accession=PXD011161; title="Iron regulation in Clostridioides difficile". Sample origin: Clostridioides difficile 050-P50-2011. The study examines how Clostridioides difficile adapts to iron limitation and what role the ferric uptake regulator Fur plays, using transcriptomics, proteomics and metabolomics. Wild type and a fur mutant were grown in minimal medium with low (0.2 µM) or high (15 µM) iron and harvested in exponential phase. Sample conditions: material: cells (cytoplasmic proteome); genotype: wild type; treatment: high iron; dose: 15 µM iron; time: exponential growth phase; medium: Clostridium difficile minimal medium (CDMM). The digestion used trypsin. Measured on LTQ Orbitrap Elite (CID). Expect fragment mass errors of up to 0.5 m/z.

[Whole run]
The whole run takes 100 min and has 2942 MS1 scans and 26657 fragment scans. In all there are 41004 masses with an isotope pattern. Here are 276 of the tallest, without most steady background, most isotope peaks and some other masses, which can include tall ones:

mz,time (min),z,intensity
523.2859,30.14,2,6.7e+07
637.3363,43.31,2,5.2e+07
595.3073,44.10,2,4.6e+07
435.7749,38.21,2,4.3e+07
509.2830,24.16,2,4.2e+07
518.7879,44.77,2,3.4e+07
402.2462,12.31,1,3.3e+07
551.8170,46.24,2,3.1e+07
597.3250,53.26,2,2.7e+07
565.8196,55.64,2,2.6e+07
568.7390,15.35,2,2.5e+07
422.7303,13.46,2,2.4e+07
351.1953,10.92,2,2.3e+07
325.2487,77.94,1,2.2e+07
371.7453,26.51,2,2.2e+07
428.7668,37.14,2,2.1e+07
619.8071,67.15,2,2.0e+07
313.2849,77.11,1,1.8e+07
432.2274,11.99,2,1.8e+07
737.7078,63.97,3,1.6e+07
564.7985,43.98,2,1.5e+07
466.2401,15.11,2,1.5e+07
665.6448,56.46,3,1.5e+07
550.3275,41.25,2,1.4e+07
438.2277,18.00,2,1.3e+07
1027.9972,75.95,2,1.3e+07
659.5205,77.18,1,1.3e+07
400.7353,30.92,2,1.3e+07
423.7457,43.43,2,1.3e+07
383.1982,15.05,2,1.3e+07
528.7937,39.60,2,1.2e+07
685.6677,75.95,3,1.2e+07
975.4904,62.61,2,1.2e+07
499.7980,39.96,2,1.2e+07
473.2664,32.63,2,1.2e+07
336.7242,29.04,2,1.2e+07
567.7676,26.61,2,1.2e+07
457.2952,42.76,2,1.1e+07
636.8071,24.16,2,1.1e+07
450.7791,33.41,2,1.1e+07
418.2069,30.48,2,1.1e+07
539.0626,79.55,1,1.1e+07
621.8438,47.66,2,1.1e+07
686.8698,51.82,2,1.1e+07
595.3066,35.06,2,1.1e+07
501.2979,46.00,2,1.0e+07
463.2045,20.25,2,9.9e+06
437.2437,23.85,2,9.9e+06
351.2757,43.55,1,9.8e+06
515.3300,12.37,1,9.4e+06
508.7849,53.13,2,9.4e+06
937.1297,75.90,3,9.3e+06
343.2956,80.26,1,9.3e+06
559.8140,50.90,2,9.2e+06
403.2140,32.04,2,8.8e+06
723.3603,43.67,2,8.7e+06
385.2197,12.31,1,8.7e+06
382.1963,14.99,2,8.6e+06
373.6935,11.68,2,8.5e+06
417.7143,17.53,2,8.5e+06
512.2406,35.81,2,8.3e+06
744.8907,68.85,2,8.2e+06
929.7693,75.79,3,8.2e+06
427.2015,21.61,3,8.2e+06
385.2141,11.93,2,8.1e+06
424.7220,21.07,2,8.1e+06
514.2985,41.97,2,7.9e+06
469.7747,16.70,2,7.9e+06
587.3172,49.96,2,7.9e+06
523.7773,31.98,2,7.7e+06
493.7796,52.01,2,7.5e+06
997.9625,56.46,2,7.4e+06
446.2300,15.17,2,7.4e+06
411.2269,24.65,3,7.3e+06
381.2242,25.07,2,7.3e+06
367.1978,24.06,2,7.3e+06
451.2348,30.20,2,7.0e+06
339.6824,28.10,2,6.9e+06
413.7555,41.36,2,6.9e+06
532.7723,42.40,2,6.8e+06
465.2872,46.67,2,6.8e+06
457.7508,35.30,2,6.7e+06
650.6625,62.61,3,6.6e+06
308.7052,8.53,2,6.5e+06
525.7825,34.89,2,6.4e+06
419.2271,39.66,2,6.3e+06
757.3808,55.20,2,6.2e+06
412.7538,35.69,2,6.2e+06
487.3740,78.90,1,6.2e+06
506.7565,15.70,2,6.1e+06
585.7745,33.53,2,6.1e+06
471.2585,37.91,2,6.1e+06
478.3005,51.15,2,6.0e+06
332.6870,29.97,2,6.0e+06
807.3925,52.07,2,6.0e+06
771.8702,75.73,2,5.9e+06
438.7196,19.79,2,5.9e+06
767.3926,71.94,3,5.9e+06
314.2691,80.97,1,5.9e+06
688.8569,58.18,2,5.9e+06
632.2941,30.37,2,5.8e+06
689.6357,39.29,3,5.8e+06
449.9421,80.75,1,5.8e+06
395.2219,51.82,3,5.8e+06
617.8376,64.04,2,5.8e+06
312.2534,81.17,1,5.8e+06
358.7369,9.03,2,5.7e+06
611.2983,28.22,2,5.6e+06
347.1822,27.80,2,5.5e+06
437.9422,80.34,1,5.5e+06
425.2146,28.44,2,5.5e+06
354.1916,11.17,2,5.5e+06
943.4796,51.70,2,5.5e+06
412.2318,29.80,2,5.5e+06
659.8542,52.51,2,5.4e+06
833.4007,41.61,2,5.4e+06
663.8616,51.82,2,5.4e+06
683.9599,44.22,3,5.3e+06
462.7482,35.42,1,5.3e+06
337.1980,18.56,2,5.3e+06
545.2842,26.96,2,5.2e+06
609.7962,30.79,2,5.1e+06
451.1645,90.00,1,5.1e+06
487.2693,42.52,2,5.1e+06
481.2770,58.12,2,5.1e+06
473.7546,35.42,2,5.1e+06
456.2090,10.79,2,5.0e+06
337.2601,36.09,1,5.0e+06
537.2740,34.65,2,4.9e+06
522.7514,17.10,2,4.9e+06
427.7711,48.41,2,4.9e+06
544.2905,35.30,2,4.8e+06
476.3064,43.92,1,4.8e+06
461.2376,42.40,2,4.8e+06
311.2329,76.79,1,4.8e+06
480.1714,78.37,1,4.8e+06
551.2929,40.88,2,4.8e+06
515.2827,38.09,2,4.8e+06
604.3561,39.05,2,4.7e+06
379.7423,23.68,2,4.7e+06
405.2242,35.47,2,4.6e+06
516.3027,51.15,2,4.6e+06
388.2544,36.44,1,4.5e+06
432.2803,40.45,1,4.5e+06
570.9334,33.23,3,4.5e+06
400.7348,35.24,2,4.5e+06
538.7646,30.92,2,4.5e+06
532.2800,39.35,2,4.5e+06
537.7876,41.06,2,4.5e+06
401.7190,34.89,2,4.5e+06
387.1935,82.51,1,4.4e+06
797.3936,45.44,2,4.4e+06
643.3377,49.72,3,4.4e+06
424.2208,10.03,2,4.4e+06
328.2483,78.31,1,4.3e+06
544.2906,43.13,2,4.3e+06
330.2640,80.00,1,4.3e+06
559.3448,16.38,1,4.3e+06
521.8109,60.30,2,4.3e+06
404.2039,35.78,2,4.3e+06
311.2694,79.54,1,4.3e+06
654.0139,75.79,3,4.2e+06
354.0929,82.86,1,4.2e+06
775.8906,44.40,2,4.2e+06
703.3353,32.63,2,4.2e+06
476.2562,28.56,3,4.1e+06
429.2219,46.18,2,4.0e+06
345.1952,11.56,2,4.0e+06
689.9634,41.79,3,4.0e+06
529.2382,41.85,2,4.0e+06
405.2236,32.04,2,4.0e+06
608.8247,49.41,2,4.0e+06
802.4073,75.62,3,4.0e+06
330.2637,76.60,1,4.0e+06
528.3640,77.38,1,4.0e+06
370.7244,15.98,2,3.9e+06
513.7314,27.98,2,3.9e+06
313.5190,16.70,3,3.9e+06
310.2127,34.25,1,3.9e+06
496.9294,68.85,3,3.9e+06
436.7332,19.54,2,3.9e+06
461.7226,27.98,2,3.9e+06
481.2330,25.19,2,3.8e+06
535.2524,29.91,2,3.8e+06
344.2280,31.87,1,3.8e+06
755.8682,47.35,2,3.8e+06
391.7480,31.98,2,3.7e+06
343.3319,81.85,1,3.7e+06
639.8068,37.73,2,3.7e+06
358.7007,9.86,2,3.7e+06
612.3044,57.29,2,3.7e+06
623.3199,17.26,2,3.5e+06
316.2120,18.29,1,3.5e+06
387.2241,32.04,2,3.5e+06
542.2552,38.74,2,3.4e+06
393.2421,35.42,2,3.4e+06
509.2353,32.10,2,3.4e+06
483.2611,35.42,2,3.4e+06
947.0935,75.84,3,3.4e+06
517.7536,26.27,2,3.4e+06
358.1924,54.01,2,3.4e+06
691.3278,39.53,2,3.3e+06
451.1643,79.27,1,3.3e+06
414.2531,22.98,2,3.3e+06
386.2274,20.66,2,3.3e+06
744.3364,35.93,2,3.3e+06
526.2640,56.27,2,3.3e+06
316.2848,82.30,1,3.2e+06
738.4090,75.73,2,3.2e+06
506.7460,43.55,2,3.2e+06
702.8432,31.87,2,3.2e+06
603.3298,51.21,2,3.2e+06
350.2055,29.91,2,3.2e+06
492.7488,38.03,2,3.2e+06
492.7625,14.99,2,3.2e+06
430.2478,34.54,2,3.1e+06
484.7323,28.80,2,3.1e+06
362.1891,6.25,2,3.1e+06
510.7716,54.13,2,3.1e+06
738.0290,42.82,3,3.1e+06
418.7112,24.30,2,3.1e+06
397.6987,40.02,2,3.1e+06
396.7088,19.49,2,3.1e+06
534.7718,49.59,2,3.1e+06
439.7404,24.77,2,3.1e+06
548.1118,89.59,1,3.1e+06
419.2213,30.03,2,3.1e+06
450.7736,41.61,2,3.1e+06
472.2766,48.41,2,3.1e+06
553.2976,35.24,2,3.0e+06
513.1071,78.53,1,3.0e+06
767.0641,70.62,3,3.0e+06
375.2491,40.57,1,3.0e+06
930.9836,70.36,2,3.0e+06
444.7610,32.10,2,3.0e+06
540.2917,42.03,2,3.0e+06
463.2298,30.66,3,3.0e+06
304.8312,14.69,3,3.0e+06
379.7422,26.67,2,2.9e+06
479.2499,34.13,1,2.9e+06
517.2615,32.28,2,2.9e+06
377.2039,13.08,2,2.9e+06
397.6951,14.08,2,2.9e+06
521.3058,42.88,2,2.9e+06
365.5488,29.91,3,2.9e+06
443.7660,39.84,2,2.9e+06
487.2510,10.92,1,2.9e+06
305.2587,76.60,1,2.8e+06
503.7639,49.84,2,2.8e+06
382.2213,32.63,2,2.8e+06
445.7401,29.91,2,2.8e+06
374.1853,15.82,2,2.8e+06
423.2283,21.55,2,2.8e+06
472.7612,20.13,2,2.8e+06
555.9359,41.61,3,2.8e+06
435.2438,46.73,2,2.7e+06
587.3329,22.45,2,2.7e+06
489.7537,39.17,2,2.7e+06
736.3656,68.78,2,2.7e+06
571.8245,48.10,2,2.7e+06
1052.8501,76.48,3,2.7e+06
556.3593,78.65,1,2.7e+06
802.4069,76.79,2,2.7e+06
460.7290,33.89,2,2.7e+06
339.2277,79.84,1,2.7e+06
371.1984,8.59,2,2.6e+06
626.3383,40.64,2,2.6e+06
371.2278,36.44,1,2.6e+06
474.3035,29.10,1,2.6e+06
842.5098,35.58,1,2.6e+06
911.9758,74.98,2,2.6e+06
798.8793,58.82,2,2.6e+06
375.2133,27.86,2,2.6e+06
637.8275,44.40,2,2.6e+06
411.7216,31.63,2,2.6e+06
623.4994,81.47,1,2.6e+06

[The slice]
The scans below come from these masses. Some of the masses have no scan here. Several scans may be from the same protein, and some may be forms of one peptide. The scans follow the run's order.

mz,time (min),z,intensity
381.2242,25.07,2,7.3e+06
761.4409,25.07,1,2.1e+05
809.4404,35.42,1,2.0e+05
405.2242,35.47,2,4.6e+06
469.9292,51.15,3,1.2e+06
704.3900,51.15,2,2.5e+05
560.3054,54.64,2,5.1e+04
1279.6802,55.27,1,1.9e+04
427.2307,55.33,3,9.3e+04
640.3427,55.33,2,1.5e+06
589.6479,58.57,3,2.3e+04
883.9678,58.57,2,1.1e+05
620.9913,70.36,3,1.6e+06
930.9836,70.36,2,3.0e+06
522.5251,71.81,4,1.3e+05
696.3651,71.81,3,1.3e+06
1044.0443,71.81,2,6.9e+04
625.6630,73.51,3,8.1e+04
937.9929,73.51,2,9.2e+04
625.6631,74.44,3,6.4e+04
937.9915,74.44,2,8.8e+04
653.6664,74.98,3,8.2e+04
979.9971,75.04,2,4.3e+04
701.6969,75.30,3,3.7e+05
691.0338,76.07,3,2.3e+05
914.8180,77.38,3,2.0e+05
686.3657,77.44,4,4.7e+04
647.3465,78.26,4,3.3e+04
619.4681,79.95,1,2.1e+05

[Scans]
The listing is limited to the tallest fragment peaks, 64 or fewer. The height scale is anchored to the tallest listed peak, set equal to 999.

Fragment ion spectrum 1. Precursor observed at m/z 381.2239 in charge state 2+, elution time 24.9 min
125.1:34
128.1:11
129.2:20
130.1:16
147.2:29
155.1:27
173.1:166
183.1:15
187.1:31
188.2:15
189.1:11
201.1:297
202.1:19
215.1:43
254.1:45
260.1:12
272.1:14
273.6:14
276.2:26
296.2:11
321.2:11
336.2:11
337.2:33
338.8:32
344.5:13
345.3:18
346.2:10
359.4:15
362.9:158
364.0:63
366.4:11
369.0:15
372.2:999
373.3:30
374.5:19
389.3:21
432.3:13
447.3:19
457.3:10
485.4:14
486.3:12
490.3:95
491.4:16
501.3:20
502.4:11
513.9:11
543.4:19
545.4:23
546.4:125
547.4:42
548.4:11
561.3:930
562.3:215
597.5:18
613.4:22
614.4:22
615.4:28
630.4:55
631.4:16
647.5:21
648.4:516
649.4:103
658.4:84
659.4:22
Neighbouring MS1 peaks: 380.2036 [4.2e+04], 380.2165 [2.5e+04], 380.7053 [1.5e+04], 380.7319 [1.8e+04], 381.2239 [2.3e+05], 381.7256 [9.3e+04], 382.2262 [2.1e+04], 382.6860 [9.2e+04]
Ion assignments:
mz,ion
147.2,y1
276.2,y2
389.3,y3
490.3,y4
561.3,y5
648.4,y6
201.1,b2
615.4,b6
630.4,y6-H2O
254.1,b3-H2O
173.1,a2
372.2,precursor-H2O++
491.4,y4 iso1
562.3,y5 iso1
631.4,y6-H2O iso1
649.4,y6 iso1
Peptide call: LSATLEK (99%)
From: DNA-directed RNA polymerase subunit beta (rpoB, Q18CF1)

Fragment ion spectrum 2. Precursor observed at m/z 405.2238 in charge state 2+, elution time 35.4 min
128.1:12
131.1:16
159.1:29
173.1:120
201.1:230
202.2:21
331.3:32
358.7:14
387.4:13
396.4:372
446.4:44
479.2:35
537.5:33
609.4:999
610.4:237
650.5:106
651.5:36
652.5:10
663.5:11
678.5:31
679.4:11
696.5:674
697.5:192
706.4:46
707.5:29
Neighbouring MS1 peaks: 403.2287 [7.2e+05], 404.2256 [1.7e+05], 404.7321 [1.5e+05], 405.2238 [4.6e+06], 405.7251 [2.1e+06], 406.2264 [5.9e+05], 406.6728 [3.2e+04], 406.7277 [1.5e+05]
Ion assignments:
mz,ion
331.3,y3
446.4,y4
609.4,y5
696.5,y6
201.1,b2
479.2,b4
678.5,y6-H2O
173.1,a2
396.4,precursor-H2O++
610.4,y5 iso1
697.5,y6 iso1
Peptide call: ISYDLAK (99%)
From: DNA-directed RNA polymerase subunit beta (rpoB, Q18CF1)

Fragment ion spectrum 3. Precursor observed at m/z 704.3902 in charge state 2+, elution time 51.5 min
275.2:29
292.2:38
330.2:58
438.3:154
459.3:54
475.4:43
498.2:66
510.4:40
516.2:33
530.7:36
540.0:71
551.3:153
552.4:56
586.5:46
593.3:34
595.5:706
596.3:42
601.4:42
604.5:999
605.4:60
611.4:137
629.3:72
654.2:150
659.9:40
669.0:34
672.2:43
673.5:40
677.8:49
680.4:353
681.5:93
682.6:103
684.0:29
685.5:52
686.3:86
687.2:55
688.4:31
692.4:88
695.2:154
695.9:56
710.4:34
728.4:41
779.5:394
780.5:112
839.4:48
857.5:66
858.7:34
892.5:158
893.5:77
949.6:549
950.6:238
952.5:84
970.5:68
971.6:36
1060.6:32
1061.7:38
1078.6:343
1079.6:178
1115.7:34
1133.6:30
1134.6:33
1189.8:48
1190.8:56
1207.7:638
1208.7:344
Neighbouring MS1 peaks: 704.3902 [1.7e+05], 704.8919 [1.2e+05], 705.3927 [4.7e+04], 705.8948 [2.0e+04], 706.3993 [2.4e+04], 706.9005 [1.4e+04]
Ion assignments:
mz,ion
275.2,y2
438.3,y3
551.3,y4
680.4,y5
779.5,y6
892.5,y7
949.6,y8
475.4,y8++
1078.6,y9
540.0,y9++
1207.7,y10
604.5,y10++
654.2,y11++
330.2,b3
459.3,b4
516.2,b5
629.3,b6
728.4,b7
857.5,b8
970.5,b9
1133.6,b10
1060.6,y9-H2O
1061.7,y9-NH3
595.5,y10-H2O++
498.2,b5-H2O
611.4,b6-H2O
710.4,b7-H2O
839.4,b8-H2O
952.5,b9-H2O
1115.7,b10-H2O
695.2,precursor-H2O++
552.4,y4 iso1
681.5,y5 iso1
780.5,y6 iso1
858.7,b8 iso1
893.5,y7 iso1
950.6,y8 iso1
971.6,b9 iso1
1079.6,y9 iso1
1208.7,y10 iso1
Peptide call: TVEEGLVEIYKK (99%)
From: DNA-directed RNA polymerase subunit beta (rpoB, Q18CF1)

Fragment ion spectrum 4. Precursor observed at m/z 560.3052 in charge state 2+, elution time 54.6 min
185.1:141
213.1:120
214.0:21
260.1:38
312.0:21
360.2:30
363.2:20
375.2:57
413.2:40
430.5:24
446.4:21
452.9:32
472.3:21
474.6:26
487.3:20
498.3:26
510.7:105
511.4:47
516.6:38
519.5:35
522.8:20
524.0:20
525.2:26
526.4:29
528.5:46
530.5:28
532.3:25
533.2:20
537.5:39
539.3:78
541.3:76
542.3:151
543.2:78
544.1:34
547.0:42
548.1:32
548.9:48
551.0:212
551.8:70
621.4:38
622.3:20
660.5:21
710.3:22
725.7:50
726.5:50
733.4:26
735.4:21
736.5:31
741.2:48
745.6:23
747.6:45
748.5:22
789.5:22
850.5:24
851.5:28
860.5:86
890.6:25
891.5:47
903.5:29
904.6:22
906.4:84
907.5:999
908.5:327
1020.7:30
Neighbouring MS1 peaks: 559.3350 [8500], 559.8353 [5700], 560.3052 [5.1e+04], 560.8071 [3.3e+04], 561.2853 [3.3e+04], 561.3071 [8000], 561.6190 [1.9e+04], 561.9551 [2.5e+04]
Ion assignments:
mz,ion
260.1,y2
375.2,y3
621.4,y5
735.4,y6
850.5,y7
907.5,y8
510.7,y9++
213.1,b2
745.6,b7
860.5,b8
185.1,a2
551.0,precursor-H2O++
622.3,y5 iso1
908.5,y8 iso1
Peptide call: VIGN(deam)NFVDIK (45%); or VIGNN(deam)FVDIK (45%)
From: DNA-directed RNA polymerase subunit beta (rpoB, Q18CF1)

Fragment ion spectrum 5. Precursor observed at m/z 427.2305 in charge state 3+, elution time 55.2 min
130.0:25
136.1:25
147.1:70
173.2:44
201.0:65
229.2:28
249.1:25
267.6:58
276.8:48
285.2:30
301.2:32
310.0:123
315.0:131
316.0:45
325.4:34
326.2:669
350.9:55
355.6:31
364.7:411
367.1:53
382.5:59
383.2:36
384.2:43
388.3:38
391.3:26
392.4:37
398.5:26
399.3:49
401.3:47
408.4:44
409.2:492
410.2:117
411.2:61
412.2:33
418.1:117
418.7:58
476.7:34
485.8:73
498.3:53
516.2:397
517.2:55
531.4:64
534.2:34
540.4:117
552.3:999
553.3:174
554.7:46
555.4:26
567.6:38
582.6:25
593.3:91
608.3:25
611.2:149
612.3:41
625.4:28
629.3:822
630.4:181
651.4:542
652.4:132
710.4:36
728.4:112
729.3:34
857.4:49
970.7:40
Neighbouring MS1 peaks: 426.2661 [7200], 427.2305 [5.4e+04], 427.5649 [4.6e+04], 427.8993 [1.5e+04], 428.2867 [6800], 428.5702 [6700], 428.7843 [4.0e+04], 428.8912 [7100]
Relative to scan 3, the neutral mass is about 128.10 Da lighter. Shared peaks include scan 3's b5, b6, b7 and b8. Shifted by that mass, divided by the ion's charge: that scan's y2 to 147.1 (y1 here), y3 to 310.0 (y2 here), y5 to 552.3 (y4 here), y6 to 651.4 (y5 here), y10++ to 540.4 (y9++ here).
Ion assignments:
mz,ion
147.1,y1
310.0,y2
552.3,y4
651.4,y5
326.2,y5++
540.4,y9++
201.0,b2
516.2,b5
629.3,b6
315.0,b6++
728.4,b7
364.7,b7++
857.4,b8
485.8,b9++
611.2,b6-H2O
710.4,b7-H2O
173.2,a2
136.1,Y immonium
517.2,b5 iso1
553.3,y4 iso1
612.3,b6-H2O iso1
630.4,b6 iso1
652.4,y5 iso1
729.3,b7 iso1
Peptide call: TVEEGLVEIYK (99%)
From: DNA-directed RNA polymerase subunit beta (rpoB, Q18CF1)

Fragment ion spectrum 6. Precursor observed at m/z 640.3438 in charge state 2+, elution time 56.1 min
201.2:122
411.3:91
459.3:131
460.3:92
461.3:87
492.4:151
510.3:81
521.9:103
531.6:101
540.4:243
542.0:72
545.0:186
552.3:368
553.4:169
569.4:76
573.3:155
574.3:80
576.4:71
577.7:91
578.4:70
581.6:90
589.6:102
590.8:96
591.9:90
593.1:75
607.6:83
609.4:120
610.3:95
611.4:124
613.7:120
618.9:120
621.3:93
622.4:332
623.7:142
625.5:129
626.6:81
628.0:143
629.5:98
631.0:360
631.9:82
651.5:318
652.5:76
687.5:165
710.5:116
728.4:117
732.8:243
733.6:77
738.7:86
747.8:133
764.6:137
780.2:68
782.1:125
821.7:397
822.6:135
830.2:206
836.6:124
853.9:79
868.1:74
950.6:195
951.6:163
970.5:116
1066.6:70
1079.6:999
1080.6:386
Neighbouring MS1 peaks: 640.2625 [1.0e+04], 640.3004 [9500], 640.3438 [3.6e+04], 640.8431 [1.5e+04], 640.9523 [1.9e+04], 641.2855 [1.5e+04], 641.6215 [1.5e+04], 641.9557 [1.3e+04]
The same neutral mass as scan 5, in a different charge state. Recurring here: that scan's b2, b6, b7, y4, y5 and y9++.
Ion assignments:
mz,ion
552.3,y4
651.5,y5
764.6,y6
821.7,y7
411.3,y7++
950.6,y8
1079.6,y9
540.4,y9++
201.2,b2
459.3,b4
629.5,b6
728.4,b7
970.5,b9
611.4,b6-H2O
710.5,b7-H2O
631.0,precursor-H2O++
553.4,y4 iso1
652.5,y5 iso1
822.6,y7 iso1
1080.6,y9 iso1
Peptide call: TVEEGLVEIYK (99%)
From: DNA-directed RNA polymerase subunit beta (rpoB, Q18CF1)

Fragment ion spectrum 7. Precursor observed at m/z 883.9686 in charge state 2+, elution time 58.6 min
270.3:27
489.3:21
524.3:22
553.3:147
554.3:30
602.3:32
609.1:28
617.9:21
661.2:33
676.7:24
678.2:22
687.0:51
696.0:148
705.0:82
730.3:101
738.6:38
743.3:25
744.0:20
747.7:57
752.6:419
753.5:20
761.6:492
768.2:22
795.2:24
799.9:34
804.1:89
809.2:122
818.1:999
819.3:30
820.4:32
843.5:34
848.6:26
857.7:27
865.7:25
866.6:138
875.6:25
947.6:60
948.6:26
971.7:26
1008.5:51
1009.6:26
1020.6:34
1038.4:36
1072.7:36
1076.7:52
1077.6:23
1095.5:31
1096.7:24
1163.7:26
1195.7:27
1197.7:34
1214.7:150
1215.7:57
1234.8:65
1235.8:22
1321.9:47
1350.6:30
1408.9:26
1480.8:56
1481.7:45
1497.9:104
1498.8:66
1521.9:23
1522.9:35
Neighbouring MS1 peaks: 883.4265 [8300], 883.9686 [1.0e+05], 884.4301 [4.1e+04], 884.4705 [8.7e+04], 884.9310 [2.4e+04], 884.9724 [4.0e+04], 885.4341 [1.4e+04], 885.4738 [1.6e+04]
Ion assignments:
mz,ion
820.4,y8
1020.6,y10
1214.7,y12
1497.9,y15
270.3,b2
553.3,b5
848.6,b8
947.6,b9
1076.7,b10
1163.7,b11
1234.8,b12
1321.9,b13
1408.9,b14
705.0,b14++
1521.9,b15
761.6,b15++
818.1,b16++
1197.7,y12-NH3
1480.8,y15-NH3
730.3,b7-NH3
696.0,b14-H2O++
752.6,b15-H2O++
809.2,b16-H2O++
554.3,b5 iso1
948.6,b9 iso1
1077.6,b10 iso1
1215.7,y12 iso1
1235.8,b12 iso1
1481.7,y15-NH3 iso1
1498.8,y15 iso1
Peptide call: LRPGEPPTVESASSLLN (99%)
From: DNA-directed RNA polymerase subunit beta (rpoB, Q18CF1)

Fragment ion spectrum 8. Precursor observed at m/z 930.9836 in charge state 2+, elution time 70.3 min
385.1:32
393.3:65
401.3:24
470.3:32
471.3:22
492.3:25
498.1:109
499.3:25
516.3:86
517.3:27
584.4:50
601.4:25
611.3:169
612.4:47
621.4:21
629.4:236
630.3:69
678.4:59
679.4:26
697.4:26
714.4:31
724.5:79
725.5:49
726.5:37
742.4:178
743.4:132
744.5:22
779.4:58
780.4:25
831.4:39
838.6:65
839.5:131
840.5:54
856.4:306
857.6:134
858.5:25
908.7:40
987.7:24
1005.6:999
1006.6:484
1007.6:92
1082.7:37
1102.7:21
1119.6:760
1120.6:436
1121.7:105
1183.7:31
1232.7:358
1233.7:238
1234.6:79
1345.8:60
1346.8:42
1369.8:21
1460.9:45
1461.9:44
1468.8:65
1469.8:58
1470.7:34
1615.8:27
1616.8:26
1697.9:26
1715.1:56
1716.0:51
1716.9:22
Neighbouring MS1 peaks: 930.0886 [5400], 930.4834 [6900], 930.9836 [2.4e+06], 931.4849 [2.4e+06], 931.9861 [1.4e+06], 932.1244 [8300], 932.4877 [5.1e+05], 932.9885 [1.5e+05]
Ion assignments:
mz,ion
393.3,y3
492.3,y4
621.4,y5
678.4,y6
779.4,y7
1005.6,y9
1119.6,y10
1232.7,y11
1345.8,y12
1460.9,y13
401.3,b4
516.3,b5
629.4,b6
742.4,b7
856.4,b8
1082.7,b10
1183.7,b11
1369.8,b13
1468.8,b14
1615.8,b15
987.7,y9-H2O
498.1,b5-H2O
611.3,b6-H2O
724.5,b7-H2O
839.5,b8-NH3
1697.9,b16-NH3
601.4,a6
714.4,a7
499.3,b5-H2O iso1
517.3,b5 iso1
612.4,b6-H2O iso1
630.3,b6 iso1
679.4,y6 iso1
725.5,b7-H2O iso1
780.4,y7 iso1
840.5,b8-NH3 iso1
857.6,b8 iso1
1006.6,y9 iso1
1120.6,y10 iso1
1233.7,y11 iso1
1346.8,y12 iso1
1461.9,y13 iso1
1469.8,b14 iso1
1616.8,b15 iso1
Peptide call: ISAEDIINPETGEVFVK (99%)
From: DNA-directed RNA polymerase subunit beta (rpoB, Q18CF1)

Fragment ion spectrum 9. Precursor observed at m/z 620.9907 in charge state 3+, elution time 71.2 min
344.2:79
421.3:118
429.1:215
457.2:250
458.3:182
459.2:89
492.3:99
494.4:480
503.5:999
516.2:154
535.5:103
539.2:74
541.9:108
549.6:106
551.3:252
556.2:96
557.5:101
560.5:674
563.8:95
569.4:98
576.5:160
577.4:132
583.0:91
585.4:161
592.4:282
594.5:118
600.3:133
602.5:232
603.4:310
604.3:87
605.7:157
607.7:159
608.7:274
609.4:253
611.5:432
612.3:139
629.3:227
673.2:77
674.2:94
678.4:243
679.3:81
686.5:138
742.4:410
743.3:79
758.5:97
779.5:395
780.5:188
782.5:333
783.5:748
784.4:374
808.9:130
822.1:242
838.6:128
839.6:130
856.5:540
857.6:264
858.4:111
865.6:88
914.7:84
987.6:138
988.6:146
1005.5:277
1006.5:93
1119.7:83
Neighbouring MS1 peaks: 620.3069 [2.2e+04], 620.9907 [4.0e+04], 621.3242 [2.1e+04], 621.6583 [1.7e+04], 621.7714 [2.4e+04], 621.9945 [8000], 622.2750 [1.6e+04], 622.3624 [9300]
The same neutral mass as scan 8, at another charge. The peaks in common include that scan's b6, b7, b8, y4, y6, y7, y9 and y10.
Ion assignments:
mz,ion
492.3,y4
678.4,y6
779.5,y7
1005.5,y9
503.5,y9++
1119.7,y10
560.5,y10++
673.2,y12++
516.2,b5
629.3,b6
742.4,b7
856.5,b8
541.9,b10++
592.4,b11++
808.9,b15++
603.4,y5-H2O
494.4,y9-H2O++
679.3,y6 iso1
743.3,b7 iso1
780.5,y7 iso1
857.6,b8 iso1
1006.5,y9 iso1
Peptide call: ISAEDIINPETGEVFVK (90%)
From: DNA-directed RNA polymerase subunit beta (rpoB, Q18CF1)

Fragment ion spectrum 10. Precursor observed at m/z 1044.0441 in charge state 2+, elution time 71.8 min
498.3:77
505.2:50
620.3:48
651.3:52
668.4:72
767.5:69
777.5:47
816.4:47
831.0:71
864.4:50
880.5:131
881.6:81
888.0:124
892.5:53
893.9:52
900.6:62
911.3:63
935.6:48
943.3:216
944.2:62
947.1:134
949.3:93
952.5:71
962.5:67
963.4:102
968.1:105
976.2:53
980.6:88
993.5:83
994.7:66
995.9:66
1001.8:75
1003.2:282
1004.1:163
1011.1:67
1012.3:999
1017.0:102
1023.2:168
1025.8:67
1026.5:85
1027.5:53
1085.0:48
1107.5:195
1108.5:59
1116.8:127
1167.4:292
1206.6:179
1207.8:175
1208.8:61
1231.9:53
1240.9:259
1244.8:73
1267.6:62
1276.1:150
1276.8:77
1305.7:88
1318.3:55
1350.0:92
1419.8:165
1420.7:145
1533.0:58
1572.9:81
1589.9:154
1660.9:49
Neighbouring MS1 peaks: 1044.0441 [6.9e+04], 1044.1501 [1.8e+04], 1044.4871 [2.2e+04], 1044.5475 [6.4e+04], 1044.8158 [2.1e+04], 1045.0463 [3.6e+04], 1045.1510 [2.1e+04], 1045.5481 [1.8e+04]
Ion assignments:
mz,ion
505.2,y4
620.3,y5
767.5,y6
880.5,y7
993.5,y8
1107.5,y9
1206.6,y10
1305.7,y11
1419.8,y12
1533.0,y13
1589.9,y14
1660.9,y15
831.0,y15++
888.0,y16++
498.3,b5
668.4,b7
980.6,b10
1207.8,b12
1572.9,y14-NH3
943.3,y17-H2O++
651.3,b7-NH3
994.7,y8 iso1
1108.5,y9 iso1
1208.8,b12 iso1
1420.7,y12 iso1
Peptide call: AIQNAGINVVNLLM(ox)DDDKK (99%)
From: DNA-directed RNA polymerase subunit beta (rpoB, Q18CF1)

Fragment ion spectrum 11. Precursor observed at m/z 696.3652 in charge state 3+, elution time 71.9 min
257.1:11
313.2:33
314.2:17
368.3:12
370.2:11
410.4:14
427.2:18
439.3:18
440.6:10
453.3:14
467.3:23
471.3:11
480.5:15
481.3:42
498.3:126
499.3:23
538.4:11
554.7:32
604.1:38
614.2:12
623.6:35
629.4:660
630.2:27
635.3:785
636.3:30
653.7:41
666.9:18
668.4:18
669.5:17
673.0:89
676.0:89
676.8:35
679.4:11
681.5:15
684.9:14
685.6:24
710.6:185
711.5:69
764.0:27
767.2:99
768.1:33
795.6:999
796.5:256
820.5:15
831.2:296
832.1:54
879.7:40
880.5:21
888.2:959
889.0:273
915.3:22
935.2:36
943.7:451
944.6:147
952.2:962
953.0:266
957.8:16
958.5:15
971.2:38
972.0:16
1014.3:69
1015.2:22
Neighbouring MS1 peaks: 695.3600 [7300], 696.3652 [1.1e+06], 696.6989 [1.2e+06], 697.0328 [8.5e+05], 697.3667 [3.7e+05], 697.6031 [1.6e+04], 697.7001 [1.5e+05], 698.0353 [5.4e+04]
The same neutral mass as scan 10, in a different charge state and at about the same time. Shared peaks include scan 10's b5, y15++ and y16++.
Ion assignments:
mz,ion
653.7,y11++
710.6,y12++
795.6,y14++
831.2,y15++
888.2,y16++
952.2,y17++
635.3,y17+++
673.0,y18+++
313.2,b3
498.3,b5
971.2,b18++
481.3,b5-NH3
767.2,y13++ or y6
499.3,b5 iso1
Peptide call: AIQNAGINVVNLLM(ox)DDDKK (99%)
From: DNA-directed RNA polymerase subunit beta (rpoB, Q18CF1)

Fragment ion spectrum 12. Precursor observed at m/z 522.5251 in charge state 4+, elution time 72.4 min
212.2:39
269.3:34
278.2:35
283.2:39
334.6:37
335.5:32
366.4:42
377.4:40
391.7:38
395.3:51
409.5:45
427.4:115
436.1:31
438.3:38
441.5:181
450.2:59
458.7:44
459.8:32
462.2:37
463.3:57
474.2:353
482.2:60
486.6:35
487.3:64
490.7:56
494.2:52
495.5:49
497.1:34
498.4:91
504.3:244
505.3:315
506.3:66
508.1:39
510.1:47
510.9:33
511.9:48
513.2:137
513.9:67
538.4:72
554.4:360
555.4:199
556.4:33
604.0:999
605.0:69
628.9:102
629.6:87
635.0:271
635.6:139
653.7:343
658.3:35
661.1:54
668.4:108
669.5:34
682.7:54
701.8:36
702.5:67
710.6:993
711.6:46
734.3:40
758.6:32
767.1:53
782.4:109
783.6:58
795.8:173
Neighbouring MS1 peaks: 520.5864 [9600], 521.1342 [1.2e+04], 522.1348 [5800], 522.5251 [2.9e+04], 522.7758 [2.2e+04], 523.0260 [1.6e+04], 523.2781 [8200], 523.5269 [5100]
Same neutral mass as scan 10, in a different charge state. Shared peaks include scan 10's b5, b7 and y4.
Ion assignments:
mz,ion
505.3,y4
554.4,y9++
604.0,y10++
653.7,y11++
710.6,y12++
474.2,y12+++
795.8,y14++
427.4,b4
498.4,b5
668.4,b7
782.4,b8
441.5,b9++
506.3,y4 iso1
669.5,b7 iso1
783.6,b8 iso1
Peptide call: AIQNAGINVVNLLM(ox)DDDKK (99%)
From: DNA-directed RNA polymerase subunit beta (rpoB, Q18CF1)

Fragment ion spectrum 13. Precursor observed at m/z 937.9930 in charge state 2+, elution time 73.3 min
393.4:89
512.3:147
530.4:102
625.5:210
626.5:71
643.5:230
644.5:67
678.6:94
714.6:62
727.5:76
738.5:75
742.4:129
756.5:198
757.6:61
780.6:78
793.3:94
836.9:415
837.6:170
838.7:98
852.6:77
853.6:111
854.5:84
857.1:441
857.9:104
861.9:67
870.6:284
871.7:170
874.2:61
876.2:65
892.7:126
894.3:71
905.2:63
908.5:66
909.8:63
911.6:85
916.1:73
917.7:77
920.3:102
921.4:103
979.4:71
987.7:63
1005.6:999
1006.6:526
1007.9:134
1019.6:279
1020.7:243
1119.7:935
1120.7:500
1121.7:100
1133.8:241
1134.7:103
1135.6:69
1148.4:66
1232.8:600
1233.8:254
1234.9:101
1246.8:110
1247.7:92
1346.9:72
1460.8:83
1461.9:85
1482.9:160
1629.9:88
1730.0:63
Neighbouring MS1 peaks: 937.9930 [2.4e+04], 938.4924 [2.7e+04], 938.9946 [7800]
Against scan 8, this peptide measures about 14.02 Da heavier. The peaks in common include that scan's y3, y6, y9, y10, y11 and y13. Moved by the same mass: that scan's b5 to 530.4, b6 to 643.5, b7 to 756.5, b8 to 870.6, b14 to 1482.9.
Ion assignments:
mz,ion
393.4,y3
678.6,y6
908.5,y8
1005.6,y9
1119.7,y10
1232.8,y11
1460.8,y13
530.4,b5
643.5,b6
756.5,b7
870.6,b8
1482.9,b14
1629.9,b15
987.7,y9-H2O
512.3,b5-H2O
625.5,b6-H2O
738.5,b7-H2O
852.6,b8-H2O
853.6,b8-NH3
626.5,b6-H2O iso1
644.5,b6 iso1
757.6,b7 iso1
871.7,b8 iso1
1006.6,y9 iso1
1120.7,y10 iso1
1233.8,y11 iso1
1461.9,y13 iso1
Peptide call: ISAE(me)DIINPETGEVFVK (85%)
From: DNA-directed RNA polymerase subunit beta (rpoB, Q18CF1)

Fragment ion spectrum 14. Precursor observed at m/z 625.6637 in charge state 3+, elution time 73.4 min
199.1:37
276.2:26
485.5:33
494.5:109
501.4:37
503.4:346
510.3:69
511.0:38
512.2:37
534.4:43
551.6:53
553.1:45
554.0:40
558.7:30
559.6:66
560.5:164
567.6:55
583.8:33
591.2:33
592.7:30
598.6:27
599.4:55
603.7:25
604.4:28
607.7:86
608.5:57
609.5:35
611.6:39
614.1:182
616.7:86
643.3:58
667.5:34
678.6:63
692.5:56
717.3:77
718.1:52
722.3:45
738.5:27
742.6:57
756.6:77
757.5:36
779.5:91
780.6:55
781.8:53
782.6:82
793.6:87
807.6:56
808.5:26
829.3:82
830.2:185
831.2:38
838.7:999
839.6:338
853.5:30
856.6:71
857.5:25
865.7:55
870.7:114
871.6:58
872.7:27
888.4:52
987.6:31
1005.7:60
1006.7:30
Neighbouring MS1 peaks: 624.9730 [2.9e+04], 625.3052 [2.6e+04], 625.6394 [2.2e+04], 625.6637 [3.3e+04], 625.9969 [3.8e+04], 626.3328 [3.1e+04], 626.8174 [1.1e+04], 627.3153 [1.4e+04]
Ion assignments:
mz,ion
678.6,y6
779.5,y7
1005.7,y9
503.4,y9++
560.5,y10++
616.7,y11++
643.3,b6
756.6,b7
870.7,b8
494.5,y9-H2O++
793.6,y14-H2O++
829.3,y15-H2O++
757.5,b7 iso1
780.6,y7 iso1
871.6,b8 iso1
1006.7,y9 iso1
Peptide call: ISAE(me)DIINPETGEVFVK (30%)
From: DNA-directed RNA polymerase subunit beta (rpoB, Q18CF1), if the peptide is right

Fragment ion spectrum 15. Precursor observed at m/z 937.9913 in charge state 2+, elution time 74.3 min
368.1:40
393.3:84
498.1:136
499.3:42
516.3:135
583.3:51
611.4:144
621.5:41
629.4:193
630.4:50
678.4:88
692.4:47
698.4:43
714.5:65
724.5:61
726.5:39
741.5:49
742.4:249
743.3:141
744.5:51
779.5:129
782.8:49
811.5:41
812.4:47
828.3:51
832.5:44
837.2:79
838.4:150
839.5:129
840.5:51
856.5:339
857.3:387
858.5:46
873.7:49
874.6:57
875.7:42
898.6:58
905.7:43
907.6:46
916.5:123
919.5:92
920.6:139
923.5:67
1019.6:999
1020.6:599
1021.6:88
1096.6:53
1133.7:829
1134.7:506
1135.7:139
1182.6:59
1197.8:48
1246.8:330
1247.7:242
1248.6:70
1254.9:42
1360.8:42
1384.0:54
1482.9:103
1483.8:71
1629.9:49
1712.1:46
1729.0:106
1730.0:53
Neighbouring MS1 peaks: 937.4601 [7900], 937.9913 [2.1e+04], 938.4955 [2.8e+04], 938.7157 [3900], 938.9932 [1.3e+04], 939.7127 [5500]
The same precursor as scan 13. A modification may sit on another residue here, which would move the fragments between the two sites. The peaks in common include scan 13's b14, b15, y3 and y6.
Ion assignments:
mz,ion
393.3,y3
621.5,y5
678.4,y6
779.5,y7
1019.6,y9
1133.7,y10
1246.8,y11
516.3,b5
629.4,b6
742.4,b7
856.5,b8
1096.6,b10
1197.8,b11
1482.9,b14
1629.9,b15
1729.0,b16
611.4,b6-H2O
724.5,b7-H2O
1712.1,b16-NH3
714.5,a7
838.4,y15++ or b8-H2O
630.4,b6 iso1
743.3,b7 iso1
1020.6,y9 iso1
1134.7,y10 iso1
1247.7,y11 iso1
1483.8,b14 iso1
1730.0,b16 iso1
Peptide call: ISAEDIINPE(me)TGEVFVK (90%)
From: DNA-directed RNA polymerase subunit beta (rpoB, Q18CF1)

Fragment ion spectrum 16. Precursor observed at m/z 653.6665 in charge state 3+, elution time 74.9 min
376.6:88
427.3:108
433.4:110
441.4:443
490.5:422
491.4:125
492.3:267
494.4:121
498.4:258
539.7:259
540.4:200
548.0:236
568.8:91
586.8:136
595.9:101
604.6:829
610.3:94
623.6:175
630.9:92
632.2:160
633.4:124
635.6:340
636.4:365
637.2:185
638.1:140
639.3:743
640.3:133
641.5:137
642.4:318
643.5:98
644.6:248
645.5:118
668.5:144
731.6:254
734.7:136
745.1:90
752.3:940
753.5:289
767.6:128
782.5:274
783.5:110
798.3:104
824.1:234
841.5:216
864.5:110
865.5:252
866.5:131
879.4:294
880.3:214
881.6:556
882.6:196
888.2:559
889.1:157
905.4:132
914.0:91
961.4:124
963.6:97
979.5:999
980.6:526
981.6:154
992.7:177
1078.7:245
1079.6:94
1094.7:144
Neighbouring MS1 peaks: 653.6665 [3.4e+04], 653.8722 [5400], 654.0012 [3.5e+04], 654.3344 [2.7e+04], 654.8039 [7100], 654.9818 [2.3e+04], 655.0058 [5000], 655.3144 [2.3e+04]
Relative to scan 12, this peptide measures about 128.09 Da lighter. Shared peaks include that scan's b4, b5, b7, b8 and b9++. Moved by the same mass, divided by the ion's charge: that scan's y10++ to 539.7 (y9++ here), y14++ to 731.6 (y13++ here).
Ion assignments:
mz,ion
492.3,y4
639.3,y5
752.3,y6
865.5,y7
979.5,y8
539.7,y9++
731.6,y13++
824.1,y15++
888.2,y16++
427.3,b4
498.4,b5
668.5,b7
782.5,b8
881.6,b9
441.4,b9++
1094.7,b11
548.0,b11++
604.6,b12++
734.7,b14++
490.5,y8++ or b10++
640.3,y5 iso1
753.5,y6 iso1
783.5,b8 iso1
866.5,y7 iso1
882.6,b9 iso1
980.6,y8 iso1
Peptide call: AIQNAGINVVNLLM(ox)DDDK (99%)
From: DNA-directed RNA polymerase subunit beta (rpoB, Q18CF1)

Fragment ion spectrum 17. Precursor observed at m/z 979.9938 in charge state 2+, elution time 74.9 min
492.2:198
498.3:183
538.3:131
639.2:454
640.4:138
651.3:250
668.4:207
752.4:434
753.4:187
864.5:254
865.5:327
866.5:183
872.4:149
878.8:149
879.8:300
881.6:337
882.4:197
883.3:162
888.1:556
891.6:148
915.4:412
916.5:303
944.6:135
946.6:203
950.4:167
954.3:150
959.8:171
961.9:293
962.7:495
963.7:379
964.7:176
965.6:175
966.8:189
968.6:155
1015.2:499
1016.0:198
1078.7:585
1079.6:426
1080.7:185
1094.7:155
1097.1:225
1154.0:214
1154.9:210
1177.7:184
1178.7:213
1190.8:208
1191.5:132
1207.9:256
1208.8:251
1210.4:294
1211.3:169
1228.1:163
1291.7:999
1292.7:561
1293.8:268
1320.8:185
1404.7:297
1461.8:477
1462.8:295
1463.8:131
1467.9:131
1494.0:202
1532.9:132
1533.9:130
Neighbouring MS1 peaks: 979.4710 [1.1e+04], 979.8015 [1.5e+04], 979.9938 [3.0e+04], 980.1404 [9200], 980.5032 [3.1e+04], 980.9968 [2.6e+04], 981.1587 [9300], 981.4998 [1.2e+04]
The same neutral mass as scan 16, in a different charge state and at about the same time. Recurring here: scan 16's b7, b9, b11, y4, y5, y6, y7 and y16++.
Ion assignments:
mz,ion
492.2,y4
639.2,y5
752.4,y6
865.5,y7
1078.7,y9
1177.7,y10
1291.7,y11
1404.7,y12
1461.8,y13
1532.9,y14
888.1,y16++
944.6,y17++
498.3,b5
668.4,b7
881.6,b9
1094.7,b11
1207.9,b12
1320.8,b13
1467.9,b14
538.3,b6-NH3
651.3,b7-NH3
864.5,b9-NH3
962.7,b10-H2O
1190.8,b12-NH3
753.4,y6 iso1
866.5,y7 iso1
882.4,b9 iso1
963.7,b10-H2O iso1
1079.6,y9 iso1
1292.7,y11 iso1
1462.8,y13 iso1
1533.9,y14 iso1
Peptide call: AIQNAGINVVNLLM(ox)DDDK (99%)
From: DNA-directed RNA polymerase subunit beta (rpoB, Q18CF1)

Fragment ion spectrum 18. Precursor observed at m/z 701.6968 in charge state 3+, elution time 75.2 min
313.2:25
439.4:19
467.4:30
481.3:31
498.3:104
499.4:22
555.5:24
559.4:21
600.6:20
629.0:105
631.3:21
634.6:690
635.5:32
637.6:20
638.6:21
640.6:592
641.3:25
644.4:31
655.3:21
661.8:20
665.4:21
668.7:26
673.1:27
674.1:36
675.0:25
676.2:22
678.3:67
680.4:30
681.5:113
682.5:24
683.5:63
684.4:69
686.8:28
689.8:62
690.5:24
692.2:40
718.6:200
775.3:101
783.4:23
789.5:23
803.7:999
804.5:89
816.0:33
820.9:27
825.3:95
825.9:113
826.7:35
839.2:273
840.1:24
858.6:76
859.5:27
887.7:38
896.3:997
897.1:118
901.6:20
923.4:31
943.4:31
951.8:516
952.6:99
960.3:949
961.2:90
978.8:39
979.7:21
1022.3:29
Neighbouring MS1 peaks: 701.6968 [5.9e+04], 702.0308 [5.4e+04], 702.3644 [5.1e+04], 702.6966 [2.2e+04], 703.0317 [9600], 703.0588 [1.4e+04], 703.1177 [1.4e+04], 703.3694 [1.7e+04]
Against scan 11, this peptide measures about 15.99 Da heavier. Recurring here: scan 11's b3 and b5. Shifted by that mass, divided by the ion's charge: that scan's y12++ to 718.6, y14++ to 803.7, y15++ to 839.2, y17++ to 960.3, y17+++ to 640.6.
Ion assignments:
mz,ion
783.4,y6
718.6,y12++
775.3,y13++
803.7,y14++
839.2,y15++
960.3,y17++
640.6,y17+++
313.2,b3
498.3,b5
896.3,y7 or y16++
499.4,b5 iso1
Peptide call: AIQNAGINVVNLLM(diox)DDDKK (80%)
From: DNA-directed RNA polymerase subunit beta (rpoB, Q18CF1), if the peptide is right

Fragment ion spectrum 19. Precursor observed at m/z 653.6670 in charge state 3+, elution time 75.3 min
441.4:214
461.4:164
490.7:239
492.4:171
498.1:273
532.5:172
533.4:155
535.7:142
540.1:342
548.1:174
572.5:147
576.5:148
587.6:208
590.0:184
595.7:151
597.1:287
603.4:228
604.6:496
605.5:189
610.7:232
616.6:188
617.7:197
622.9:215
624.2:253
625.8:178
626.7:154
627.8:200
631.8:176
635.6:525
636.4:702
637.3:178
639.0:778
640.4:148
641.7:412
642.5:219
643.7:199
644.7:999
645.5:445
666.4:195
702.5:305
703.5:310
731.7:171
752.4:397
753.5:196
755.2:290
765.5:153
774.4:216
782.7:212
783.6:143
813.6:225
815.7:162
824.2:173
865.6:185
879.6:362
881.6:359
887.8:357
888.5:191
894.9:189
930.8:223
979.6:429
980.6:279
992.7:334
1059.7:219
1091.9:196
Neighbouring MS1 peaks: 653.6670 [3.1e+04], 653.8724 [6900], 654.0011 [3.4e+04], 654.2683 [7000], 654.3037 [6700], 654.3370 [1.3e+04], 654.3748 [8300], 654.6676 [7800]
Same precursor as scan 16 and at about the same time. The peaks in common include that scan's b12++, y4, y6, y7, y8, y9++, y13++ and y15++.
Ion assignments:
mz,ion
492.4,y4
752.4,y6
865.6,y7
979.6,y8
540.1,y9++
731.7,y13++
824.2,y15++
881.6,b9
441.4,b9++
548.1,b11++
604.6,b12++
753.5,y6 iso1
Peptide call: AIQNAGINVVNLLM(ox)DDDK (99%)
From: DNA-directed RNA polymerase subunit beta (rpoB, Q18CF1)

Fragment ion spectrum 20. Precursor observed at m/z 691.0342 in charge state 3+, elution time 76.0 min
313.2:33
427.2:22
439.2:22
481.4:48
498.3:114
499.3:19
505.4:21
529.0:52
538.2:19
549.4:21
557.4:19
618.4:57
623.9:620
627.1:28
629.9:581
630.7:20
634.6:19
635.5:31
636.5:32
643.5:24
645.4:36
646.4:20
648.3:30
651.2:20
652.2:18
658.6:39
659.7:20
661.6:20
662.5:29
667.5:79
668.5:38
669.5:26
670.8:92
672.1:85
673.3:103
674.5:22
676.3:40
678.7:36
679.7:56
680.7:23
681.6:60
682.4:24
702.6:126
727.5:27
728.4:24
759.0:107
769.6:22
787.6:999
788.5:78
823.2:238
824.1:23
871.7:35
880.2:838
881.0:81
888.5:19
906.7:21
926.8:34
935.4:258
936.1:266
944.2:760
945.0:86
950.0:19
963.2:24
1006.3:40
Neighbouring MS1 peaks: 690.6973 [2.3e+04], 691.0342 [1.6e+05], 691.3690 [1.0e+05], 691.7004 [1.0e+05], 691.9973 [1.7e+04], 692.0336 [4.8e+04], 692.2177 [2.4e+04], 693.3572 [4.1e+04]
Relative to scan 12, the neutral mass is about 15.99 Da lighter. Recurring here: that scan's b4, b5 and y4. Moved by the same mass, divided by the ion's charge: that scan's y11++ to 645.4, y12++ to 702.6, y14++ to 787.6.
Ion assignments:
mz,ion
505.4,y4
645.4,y11++
702.6,y12++
759.0,y13++
787.6,y14++
823.2,y15++
880.2,y16++
944.2,y17++
629.9,y17+++
313.2,b3
427.2,b4
498.3,b5
963.2,b18++
623.9,y17-H2O+++
935.4,y17-H2O++ or y17-NH3++
499.3,b5 iso1
Peptide call: AIQNAGINVVNLLMDDDKK (99%)
From: DNA-directed RNA polymerase subunit beta (rpoB, Q18CF1)

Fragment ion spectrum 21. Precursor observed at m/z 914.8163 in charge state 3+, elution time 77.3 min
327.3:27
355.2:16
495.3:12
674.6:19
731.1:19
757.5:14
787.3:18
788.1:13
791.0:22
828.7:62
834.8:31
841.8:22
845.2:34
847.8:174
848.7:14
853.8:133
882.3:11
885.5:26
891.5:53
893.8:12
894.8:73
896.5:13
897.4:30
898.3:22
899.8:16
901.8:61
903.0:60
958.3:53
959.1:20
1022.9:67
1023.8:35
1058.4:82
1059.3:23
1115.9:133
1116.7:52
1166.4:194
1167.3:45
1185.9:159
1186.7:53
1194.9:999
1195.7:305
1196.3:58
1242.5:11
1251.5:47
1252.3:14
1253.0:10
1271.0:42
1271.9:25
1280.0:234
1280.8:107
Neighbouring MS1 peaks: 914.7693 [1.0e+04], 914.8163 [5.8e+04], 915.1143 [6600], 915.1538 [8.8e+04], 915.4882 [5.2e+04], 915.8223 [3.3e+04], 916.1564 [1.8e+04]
Ion assignments:
mz,ion
845.2,y15++
901.8,y16++
958.3,y17++
1022.9,y18++
1058.4,y19++
1115.9,y20++
1166.4,y21++
1194.9,y22++
1251.5,y23++
1280.0,y24++
853.8,y24+++
327.3,a4
847.8,y24-H2O+++ or y24-NH3+++
1185.9,y22-H2O++ or y22-NH3++
Peptide call: ALGIGTDAEIIDLLGEDERLSATLEK (99%)
From: DNA-directed RNA polymerase subunit beta (rpoB, Q18CF1)

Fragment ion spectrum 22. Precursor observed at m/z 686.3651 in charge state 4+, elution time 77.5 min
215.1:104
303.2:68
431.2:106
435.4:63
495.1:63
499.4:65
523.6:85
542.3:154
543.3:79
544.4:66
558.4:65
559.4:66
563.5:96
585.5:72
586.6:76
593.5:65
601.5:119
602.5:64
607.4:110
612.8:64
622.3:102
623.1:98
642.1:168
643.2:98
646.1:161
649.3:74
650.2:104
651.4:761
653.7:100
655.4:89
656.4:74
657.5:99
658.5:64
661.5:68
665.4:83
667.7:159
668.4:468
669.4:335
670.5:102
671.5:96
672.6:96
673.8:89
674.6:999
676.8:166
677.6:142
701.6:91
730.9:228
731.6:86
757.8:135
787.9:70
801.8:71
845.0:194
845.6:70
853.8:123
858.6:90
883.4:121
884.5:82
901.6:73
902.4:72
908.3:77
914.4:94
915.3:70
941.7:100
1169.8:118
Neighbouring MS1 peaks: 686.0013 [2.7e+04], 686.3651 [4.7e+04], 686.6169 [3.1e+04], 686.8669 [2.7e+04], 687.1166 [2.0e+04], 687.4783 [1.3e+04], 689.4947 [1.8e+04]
Same neutral mass as scan 21, in a different charge state and at about the same time. The peaks in common include scan 21's y15++, y16++ and y24+++.
Ion assignments:
mz,ion
646.1,y11++
674.6,y12++
730.9,y13++
845.0,y15++
901.6,y16++
601.5,y16+++
853.8,y24+++
941.7,b10
1169.8,b12
642.1,b13++
Peptide call: ALGIGTDAEIIDLLGEDERLSATLEK (90%)
From: DNA-directed RNA polymerase subunit beta (rpoB, Q18CF1)

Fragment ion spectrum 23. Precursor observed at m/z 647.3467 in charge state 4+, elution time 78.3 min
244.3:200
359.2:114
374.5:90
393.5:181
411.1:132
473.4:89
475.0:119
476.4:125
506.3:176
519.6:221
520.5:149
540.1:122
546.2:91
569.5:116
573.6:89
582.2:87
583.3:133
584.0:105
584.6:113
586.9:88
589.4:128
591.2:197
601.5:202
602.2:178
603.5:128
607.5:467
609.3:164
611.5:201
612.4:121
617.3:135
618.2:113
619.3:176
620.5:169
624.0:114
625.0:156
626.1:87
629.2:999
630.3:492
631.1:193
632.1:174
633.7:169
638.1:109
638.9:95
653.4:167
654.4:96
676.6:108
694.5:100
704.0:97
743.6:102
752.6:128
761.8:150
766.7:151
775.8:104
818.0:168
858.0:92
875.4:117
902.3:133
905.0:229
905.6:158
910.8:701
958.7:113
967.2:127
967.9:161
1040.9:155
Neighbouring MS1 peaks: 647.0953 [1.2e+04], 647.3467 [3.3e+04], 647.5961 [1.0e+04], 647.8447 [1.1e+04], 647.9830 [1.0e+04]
Ion assignments:
mz,ion
244.3,y2
359.2,y3
506.3,y4
653.4,y5
766.7,y6
676.6,y12++
374.5,b7++
761.8,b15++
818.0,b16++
910.8,b18++
967.2,b19++
1040.9,b20++
Peptide call: LRPGEPPTVESASSLLNALFFDPK with an M+1 precursor (99%)
From: DNA-directed RNA polymerase subunit beta (rpoB, Q18CF1)

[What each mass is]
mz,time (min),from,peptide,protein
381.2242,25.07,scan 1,LSATLEK,rpoB
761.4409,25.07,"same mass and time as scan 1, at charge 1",LSATLEK,rpoB
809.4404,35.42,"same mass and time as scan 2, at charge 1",ISYDLAK,rpoB
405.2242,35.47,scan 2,ISYDLAK,rpoB
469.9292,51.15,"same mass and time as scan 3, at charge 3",TVEEGLVEIYKK,rpoB
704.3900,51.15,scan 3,TVEEGLVEIYKK,rpoB
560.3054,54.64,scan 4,VIGN(deam)NFVDIK (site uncertain),rpoB
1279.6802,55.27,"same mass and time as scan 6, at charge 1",TVEEGLVEIYK,rpoB
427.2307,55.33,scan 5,TVEEGLVEIYK,rpoB
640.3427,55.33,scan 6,TVEEGLVEIYK,rpoB
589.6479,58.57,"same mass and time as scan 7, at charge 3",LRPGEPPTVESASSLLN,rpoB
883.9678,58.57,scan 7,LRPGEPPTVESASSLLN,rpoB
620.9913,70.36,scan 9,ISAEDIINPETGEVFVK,rpoB
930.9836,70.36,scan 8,ISAEDIINPETGEVFVK,rpoB
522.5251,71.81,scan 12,AIQNAGINVVNLLM(ox)DDDKK,rpoB
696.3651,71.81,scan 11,AIQNAGINVVNLLM(ox)DDDKK,rpoB
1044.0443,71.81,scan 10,AIQNAGINVVNLLM(ox)DDDKK,rpoB
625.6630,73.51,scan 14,ISAE(me)DIINPETGEVFVK (only a guess),"rpoB, if the peptide is right"
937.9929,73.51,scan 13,ISAE(me)DIINPETGEVFVK,rpoB
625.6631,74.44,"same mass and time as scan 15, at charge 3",ISAEDIINPE(me)TGEVFVK,rpoB
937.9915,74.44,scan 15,ISAEDIINPE(me)TGEVFVK,rpoB
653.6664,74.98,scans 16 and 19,AIQNAGINVVNLLM(ox)DDDK,rpoB
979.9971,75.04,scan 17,AIQNAGINVVNLLM(ox)DDDK,rpoB
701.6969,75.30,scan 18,AIQNAGINVVNLLM(diox)DDDKK (uncertain),"rpoB, if the peptide is right"
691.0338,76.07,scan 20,AIQNAGINVVNLLMDDDKK,rpoB
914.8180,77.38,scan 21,ALGIGTDAEIIDLLGEDERLSATLEK,rpoB
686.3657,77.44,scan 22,ALGIGTDAEIIDLLGEDERLSATLEK,rpoB
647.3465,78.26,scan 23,LRPGEPPTVESASSLLNALFFDPK with an M+1 precursor,rpoB
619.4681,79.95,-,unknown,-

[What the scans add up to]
- Scans 1, 2, 3, 4, 5, 6, 7, 8, 9, 10, 11, 12, 13, 15, 16, 17, 19, 20, 21, 22 and 23: 11 peptides of DNA-directed RNA polymerase subunit beta (rpoB, Q18CF1). These scans cover residues 197-222, 227-262, 288-304, 309-334 and 337-346 of its 1238 residues. Scans 14 and 18 may belong here too.